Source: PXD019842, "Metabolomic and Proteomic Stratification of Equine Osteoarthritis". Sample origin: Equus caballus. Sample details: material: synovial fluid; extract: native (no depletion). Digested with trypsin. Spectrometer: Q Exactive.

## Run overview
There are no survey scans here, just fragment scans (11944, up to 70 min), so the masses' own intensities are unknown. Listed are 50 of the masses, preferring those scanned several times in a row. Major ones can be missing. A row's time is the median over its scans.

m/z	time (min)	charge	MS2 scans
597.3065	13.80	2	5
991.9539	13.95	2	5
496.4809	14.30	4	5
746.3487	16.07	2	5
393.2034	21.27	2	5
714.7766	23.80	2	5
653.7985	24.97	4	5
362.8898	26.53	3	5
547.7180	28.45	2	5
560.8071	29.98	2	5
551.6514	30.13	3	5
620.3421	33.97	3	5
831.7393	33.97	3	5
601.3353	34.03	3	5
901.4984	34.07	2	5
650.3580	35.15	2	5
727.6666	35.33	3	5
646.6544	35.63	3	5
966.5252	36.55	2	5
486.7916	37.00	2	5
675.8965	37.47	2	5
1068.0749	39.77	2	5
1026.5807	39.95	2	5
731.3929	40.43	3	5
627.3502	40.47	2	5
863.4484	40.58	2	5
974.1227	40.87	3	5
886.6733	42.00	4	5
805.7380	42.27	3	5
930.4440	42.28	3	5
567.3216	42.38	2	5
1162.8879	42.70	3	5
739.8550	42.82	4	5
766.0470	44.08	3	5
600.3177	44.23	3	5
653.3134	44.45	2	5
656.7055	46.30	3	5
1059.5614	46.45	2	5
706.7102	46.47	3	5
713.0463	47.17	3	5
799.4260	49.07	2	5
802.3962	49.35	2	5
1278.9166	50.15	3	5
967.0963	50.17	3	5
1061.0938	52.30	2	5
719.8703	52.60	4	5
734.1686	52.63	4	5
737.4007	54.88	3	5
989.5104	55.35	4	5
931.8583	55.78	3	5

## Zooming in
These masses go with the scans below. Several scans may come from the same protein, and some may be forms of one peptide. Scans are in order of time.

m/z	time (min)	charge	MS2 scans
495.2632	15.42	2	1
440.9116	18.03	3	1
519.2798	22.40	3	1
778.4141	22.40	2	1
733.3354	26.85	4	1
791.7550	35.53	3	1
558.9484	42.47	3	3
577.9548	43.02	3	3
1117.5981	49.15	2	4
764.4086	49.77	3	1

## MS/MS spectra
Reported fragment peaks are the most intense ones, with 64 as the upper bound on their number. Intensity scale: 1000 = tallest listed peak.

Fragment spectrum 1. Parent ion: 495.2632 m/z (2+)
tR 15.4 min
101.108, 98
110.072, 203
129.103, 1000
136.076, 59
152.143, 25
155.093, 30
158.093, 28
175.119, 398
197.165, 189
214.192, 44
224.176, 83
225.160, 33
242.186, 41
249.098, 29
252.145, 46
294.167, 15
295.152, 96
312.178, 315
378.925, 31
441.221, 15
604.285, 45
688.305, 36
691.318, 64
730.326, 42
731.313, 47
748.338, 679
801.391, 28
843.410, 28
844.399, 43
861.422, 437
Interpreted peaks:
mz,ion
175.119,y1
312.178,y2
441.221,y3
604.285,y4
691.318,y5
748.338,y6
861.422,y7
242.186,b2
158.093,y1-NH3
294.167,y2-H2O
295.152,y2-NH3
730.326,y6-H2O
731.313,y6-NH3
843.410,y7-H2O
844.399,y7-NH3
224.176,b2-H2O
225.160,b2-NH3
101.108,a1
214.192,a2
110.072,imm H
136.076,imm Y
Plausible peptides: {"KLGSYEHR": "99%"}
From: Inter-alpha-trypsin inhibitor heavy chain 2 (ITIH2, F7DAF6)

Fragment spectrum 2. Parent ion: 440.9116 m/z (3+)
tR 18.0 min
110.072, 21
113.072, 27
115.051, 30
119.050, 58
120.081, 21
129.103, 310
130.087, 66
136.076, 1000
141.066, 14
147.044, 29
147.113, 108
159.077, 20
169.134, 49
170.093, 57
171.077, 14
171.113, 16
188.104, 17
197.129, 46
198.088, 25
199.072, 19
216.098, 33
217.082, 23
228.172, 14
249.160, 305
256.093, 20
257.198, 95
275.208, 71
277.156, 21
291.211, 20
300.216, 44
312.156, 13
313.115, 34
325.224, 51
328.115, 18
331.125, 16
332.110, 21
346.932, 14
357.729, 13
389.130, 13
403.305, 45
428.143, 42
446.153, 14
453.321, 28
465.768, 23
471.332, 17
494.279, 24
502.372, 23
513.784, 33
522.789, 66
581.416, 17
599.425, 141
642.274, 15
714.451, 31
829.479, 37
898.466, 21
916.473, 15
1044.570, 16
Interpreted peaks:
mz,ion
147.113,y1
275.208,y2
403.305,y3
502.372,y4
599.425,y5
300.216,y5++
714.451,y6
357.729,y6++
829.479,y7
465.768,y8++
494.279,y9++
1044.570,y10
522.789,y10++
277.156,b2
129.103,y1-H2O
130.087,y1-NH3
257.198,y2-H2O
513.784,y10-H2O++
249.160,a2
115.051,internal GG
141.066,internal GT-H2O
159.077,internal GT
169.134,internal PV-CO
171.113,internal LG
197.129,internal PV
198.088,internal GGT-H2O
199.072,internal TD-H2O
216.098,internal GGT
217.082,internal TD
228.172,internal VK
312.156,internal DPV
325.224,internal PVK
328.115,internal DDP
331.125,internal GGTD
332.110,internal TDD
389.130,internal GTDD
453.321,internal PVKK
136.076,imm Y
Plausible peptides: {"YLGGTDDPVKKK": "99%"}
From: Carboxylic ester hydrolase (LOC100050685, A0A9L0SFT5) (or a close relative)

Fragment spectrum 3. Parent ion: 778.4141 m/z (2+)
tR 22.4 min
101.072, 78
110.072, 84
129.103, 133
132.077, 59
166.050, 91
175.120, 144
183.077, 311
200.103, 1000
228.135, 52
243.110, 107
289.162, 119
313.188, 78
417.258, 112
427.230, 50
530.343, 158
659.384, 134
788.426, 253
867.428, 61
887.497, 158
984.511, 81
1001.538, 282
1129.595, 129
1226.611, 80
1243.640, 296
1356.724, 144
Interpreted peaks:
mz,ion
175.120,y1
289.162,y2
417.258,y3
530.343,y4
659.384,y5
788.426,y6
887.497,y7
1001.538,y8
1129.595,y9
1243.640,y10
1356.724,y11
200.103,b2
313.188,b3
427.230,b4
984.511,y8-NH3
1226.611,y10-NH3
183.077,b2-NH3
228.135,internal IN
243.110,internal NQ
101.072,imm Q
Plausible peptides: {"AQINQNVEELKNR": "99%"}
From: Apolipoprotein A-IV (APOA4, A0A5F5PEE6)

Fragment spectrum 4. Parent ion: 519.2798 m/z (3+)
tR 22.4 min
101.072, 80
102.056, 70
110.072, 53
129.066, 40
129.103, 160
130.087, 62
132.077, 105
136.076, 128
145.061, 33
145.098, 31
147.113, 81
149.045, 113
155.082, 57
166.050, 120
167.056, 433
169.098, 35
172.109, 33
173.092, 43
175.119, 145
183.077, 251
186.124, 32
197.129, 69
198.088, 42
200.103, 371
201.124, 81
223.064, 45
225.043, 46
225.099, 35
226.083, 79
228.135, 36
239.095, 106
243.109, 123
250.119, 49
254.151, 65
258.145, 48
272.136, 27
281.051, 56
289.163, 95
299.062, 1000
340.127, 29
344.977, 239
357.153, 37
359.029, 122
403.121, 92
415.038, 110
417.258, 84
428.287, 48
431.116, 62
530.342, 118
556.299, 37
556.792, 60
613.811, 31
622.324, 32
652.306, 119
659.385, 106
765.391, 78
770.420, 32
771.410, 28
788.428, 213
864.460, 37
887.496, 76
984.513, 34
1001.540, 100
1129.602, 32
The same neutral mass as scan 3, in a different charge state and at about the same time. Recurring here: that scan's y2, y3, y4, y5, y6, y7, y8 and y9.
Interpreted peaks:
mz,ion
175.119,y1
289.163,y2
417.258,y3
530.342,y4
659.385,y5
788.428,y6
887.496,y7
1001.540,y8
1129.602,y9
622.324,y10++
200.103,b2
272.136,y2-NH3
770.420,y6-H2O
984.513,y8-NH3
556.299,y9-H2O++
556.792,y9-NH3++
613.811,y10-NH3++
183.077,b2-NH3
652.306,b6-NH3
172.109,a2
357.153,internal NQN
101.072,imm Q
102.056,imm E
Plausible peptides: {"AQINQNVEELKNR": "99%"}
From: Apolipoprotein A-IV (APOA4, A0A5F5PEE6)

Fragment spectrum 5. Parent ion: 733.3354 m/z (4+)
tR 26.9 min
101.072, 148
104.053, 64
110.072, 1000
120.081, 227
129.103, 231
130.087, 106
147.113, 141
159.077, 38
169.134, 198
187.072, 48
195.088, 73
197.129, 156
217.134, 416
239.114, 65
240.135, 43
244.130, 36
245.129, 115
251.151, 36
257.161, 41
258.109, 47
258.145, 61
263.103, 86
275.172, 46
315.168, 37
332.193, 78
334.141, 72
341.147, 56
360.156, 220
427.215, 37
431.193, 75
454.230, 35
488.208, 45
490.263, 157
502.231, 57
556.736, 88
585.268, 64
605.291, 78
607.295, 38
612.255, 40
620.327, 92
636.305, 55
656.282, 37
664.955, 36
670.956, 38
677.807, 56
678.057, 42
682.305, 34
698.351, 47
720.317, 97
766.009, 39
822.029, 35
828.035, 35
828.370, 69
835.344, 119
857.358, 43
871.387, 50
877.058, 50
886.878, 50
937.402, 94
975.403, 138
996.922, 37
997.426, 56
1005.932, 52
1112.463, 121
Interpreted peaks: none
Plausible peptides: unknown

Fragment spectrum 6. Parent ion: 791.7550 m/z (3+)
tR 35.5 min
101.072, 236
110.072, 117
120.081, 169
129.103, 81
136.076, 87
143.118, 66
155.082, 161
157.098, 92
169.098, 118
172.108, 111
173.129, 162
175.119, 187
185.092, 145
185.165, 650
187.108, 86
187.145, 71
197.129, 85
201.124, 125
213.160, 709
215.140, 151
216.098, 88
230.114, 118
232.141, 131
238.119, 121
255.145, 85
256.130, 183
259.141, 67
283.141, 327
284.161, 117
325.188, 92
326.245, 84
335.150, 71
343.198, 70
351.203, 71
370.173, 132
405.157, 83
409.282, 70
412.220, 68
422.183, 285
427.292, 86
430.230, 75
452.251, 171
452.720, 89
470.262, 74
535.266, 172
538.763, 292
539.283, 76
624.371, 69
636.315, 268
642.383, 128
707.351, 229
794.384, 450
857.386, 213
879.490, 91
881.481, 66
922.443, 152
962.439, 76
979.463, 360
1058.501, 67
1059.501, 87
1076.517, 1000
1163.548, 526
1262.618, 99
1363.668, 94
Interpreted peaks:
mz,ion
175.119,y1
335.150,y2
422.183,y3
535.266,y4
636.315,y5
707.351,y6
794.384,y7
922.443,y8
979.463,y9
1076.517,y10
538.763,y10++
1163.548,y11
1262.618,y12
1363.668,y13
213.160,b2
326.245,b3
427.292,b4
642.383,b6
405.157,y3-NH3
452.720,y8-H2O++
962.439,y9-NH3
1058.501,y10-H2O
409.282,b4-H2O
624.371,b6-H2O
879.490,b9-H2O
185.165,a2
155.082,internal PG
157.098,internal SP-CO
169.098,internal PA
173.129,internal SL-CO
185.092,internal SP
187.108,internal VS
187.145,internal LT-CO
197.129,internal LT-H2O
201.124,internal SL
215.140,internal LT
216.098,internal QS
230.114,internal TQ
238.119,internal SPA-H2O
256.130,internal SPA
283.141,internal PGQ
284.161,internal VSP
325.188,internal LTQ-H2O
343.198,internal LTQ
370.173,internal SPGQ
430.230,internal LTQS
470.262,internal PASLT
101.072,imm Q
1059.501,y10-H2O M+1
Plausible peptides: {"IVLTQSPASLTVSPGQSATISC(cam)R": "99%"}
From: Ig-like domain-containing protein (F6TED1)

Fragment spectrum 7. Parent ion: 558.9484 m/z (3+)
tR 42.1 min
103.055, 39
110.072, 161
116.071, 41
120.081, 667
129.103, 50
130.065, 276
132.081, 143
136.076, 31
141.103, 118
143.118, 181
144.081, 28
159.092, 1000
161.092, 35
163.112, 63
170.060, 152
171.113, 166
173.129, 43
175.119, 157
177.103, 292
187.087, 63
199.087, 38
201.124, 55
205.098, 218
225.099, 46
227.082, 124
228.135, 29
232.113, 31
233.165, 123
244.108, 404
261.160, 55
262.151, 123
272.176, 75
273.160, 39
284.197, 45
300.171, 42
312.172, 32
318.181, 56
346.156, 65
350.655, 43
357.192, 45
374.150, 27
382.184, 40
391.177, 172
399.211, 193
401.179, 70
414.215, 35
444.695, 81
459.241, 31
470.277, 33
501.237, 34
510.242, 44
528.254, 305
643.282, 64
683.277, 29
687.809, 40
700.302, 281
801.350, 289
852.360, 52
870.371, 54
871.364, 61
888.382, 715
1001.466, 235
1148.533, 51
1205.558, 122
Interpreted peaks:
mz,ion
175.119,y1
262.151,y2
399.211,y3
528.254,y4
643.282,y5
700.302,y6
350.655,y6++
801.350,y7
401.179,y7++
888.382,y8
444.695,y8++
1001.466,y9
501.237,y9++
1148.533,y10
1205.558,y11
171.113,b2
284.197,b3
470.277,b4
382.184,y3-NH3
510.242,y4-H2O
683.277,y6-NH3
870.371,y8-H2O
871.364,y8-NH3
687.809,y12-NH3++
143.118,a2
173.129,internal LS-CO
177.103,internal GF-CO
201.124,internal LS
205.098,internal GF
225.099,internal HS
233.165,internal FL-CO
244.108,internal WG
261.160,internal FL
272.176,internal IW-CO
300.171,internal IW
318.181,internal GFL
357.192,internal GIW
391.177,internal WGF
414.215,internal GIWG
110.072,imm H
120.081,imm F
159.092,imm W
Plausible peptides: {"LGIWGFLSTGDEHSR": "99%"}
From: Carboxylic ester hydrolase (LOC100050685, A0A9L0SFT5)

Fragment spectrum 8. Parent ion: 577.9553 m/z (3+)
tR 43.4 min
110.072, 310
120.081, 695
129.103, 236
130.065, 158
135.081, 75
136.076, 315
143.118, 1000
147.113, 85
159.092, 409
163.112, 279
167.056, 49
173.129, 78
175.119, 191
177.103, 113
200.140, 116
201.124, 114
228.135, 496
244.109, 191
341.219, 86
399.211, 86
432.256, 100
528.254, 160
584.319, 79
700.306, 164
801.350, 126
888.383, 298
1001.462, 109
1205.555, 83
Compared with scan 7, this peptide measures about 57.02 Da heavier. Shared peaks include scan 7's y1, y3, y4, y6, y7, y8, y9 and y11. Shifted by that mass: that scan's b2 to 228.135, b3 to 341.219.
Interpreted peaks:
mz,ion
175.119,y1
399.211,y3
528.254,y4
700.306,y6
801.350,y7
888.383,y8
1001.462,y9
1205.555,y11
228.135,b2
341.219,b3
584.319,b5
143.118,a1
200.140,a2
173.129,internal LS-CO
201.124,internal LS
244.109,internal WG
110.072,imm H
120.081,imm F
159.092,imm W
Plausible peptides: {"(cam)-LGIWGFLSTGDEHSR": "70%"}
From: Carboxylic ester hydrolase (LOC100050685, A0A9L0SFT5), if the peptide is right

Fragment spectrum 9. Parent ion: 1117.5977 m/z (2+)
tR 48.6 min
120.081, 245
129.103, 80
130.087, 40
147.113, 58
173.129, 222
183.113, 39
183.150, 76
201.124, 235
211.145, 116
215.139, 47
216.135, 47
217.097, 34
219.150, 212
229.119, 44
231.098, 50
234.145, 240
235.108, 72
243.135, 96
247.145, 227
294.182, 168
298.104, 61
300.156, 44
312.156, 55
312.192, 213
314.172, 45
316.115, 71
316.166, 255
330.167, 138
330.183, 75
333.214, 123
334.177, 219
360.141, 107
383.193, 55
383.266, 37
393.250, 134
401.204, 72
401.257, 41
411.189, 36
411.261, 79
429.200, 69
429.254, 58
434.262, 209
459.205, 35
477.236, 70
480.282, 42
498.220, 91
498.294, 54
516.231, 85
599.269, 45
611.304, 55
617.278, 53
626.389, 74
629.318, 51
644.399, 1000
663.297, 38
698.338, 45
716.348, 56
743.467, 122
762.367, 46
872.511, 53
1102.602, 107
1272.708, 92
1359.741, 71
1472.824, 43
Interpreted peaks:
mz,ion
147.113,y1
234.145,y2
333.214,y3
434.262,y4
644.399,y6
743.467,y7
872.511,y8
1102.602,y10
1272.708,y12
1359.741,y13
1472.824,y14
247.145,b2
334.177,b3
762.367,b7
129.103,y1-H2O
130.087,y1-NH3
216.135,y2-H2O
626.389,y6-H2O
316.166,b3-H2O
429.254,b4-H2O
219.150,a2
173.129,internal SL-CO
183.113,internal SL-H2O
183.150,internal PL-CO
201.124,internal SL
211.145,internal PL
215.139,internal IT
217.097,internal FS-H2O
229.119,internal DL
231.098,internal TE
235.108,internal FS
243.135,internal LE
294.182,internal PLT-H2O
298.104,internal EAD-H2O
300.156,internal ADL
312.156,internal SLE-H2O
312.192,internal PLT
314.172,internal LEA
316.115,internal EAD
330.167,internal SLE
360.141,internal TEE
401.204,internal SLEA
411.261,internal VPLT
429.200,internal LEAD
477.236,internal FSLE
498.294,internal PLTVS
120.081,imm F
Plausible peptides: {"VFSLEADLSGITEEVPLTVSK": "99%"}
From: Serpin domain-containing protein (A0A9L0RRV2)

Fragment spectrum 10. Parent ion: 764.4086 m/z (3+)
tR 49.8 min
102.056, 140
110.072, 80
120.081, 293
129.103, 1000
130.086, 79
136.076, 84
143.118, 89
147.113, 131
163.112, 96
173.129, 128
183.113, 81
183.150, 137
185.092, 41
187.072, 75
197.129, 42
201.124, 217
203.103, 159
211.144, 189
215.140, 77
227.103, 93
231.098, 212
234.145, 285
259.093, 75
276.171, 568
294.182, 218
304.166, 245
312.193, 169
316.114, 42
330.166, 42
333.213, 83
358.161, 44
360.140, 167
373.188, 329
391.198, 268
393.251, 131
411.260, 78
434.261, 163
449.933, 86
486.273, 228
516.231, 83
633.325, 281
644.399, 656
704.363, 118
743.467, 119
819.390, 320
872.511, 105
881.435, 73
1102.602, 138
Against scan 9, this peptide measures about 57.02 Da heavier. Recurring here: that scan's y1, y2, y3, y4, y6, y7, y8 and y10. Moved by the same mass: scan 9's b2 to 304.166, b3 to 391.198, b7 to 819.390.
Interpreted peaks:
mz,ion
147.113,y1
234.145,y2
333.213,y3
434.261,y4
644.399,y6
743.467,y7
872.511,y8
1102.602,y10
304.166,b2
391.198,b3
633.325,b5
704.363,b6
819.390,b7
130.086,y1-NH3
373.188,b3-H2O
486.273,b4-H2O
129.103,a1
276.171,a2
173.129,internal SL-CO
183.113,internal SL-H2O
183.150,internal PL-CO
187.072,internal AD
197.129,internal VP
201.124,internal SL
203.103,internal TE-CO
211.144,internal PL
215.140,internal IT
231.098,internal TE
259.093,internal EE
294.182,internal PLT-H2O
312.193,internal PLT
316.114,internal EAD
330.166,internal SLE
358.161,internal EEV
360.140,internal TEE
411.260,internal VPLT
102.056,imm E
120.081,imm F
Plausible peptides: {"(cam)-VFSLEADLSGITEEVPLTVSK": "75%"}
From: Serpin domain-containing protein (A0A9L0RRV2), if the peptide is right

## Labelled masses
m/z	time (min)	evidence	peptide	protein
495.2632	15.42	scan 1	KLGSYEHR	ITIH2
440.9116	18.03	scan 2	YLGGTDDPVKKK	Carboxylic ester hydrolase (A0A9L0SFT5) (or a close relative)
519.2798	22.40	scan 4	AQINQNVEELKNR	APOA4
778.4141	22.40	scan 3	AQINQNVEELKNR	APOA4
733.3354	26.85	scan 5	unassigned	-
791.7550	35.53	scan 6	IVLTQSPASLTVSPGQSATISC(cam)R	Ig-like domain-containing protein (F6TED1)
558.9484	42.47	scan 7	LGIWGFLSTGDEHSR	Carboxylic ester hydrolase (A0A9L0SFT5)
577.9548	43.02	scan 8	(cam)-LGIWGFLSTGDEHSR (uncertain)	Carboxylic ester hydrolase (A0A9L0SFT5), if the peptide is right
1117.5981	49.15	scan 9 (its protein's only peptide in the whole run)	VFSLEADLSGITEEVPLTVSK	Serpin domain-containing protein (A0A9L0RRV2) (rests on one peptide)
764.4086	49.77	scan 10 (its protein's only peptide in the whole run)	(cam)-VFSLEADLSGITEEVPLTVSK (uncertain)	Serpin domain-containing protein (A0A9L0RRV2), if the peptide is right (rests on one peptide)

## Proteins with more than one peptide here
- Scans 2 and 7: 2 peptides of Carboxylic ester hydrolase (LOC100050685, A0A9L0SFT5). These scans cover residues 173-187 and 389-400 of its 550 residues. 1 of the peptides could also come from a close relative. Scan 8 may belong here too.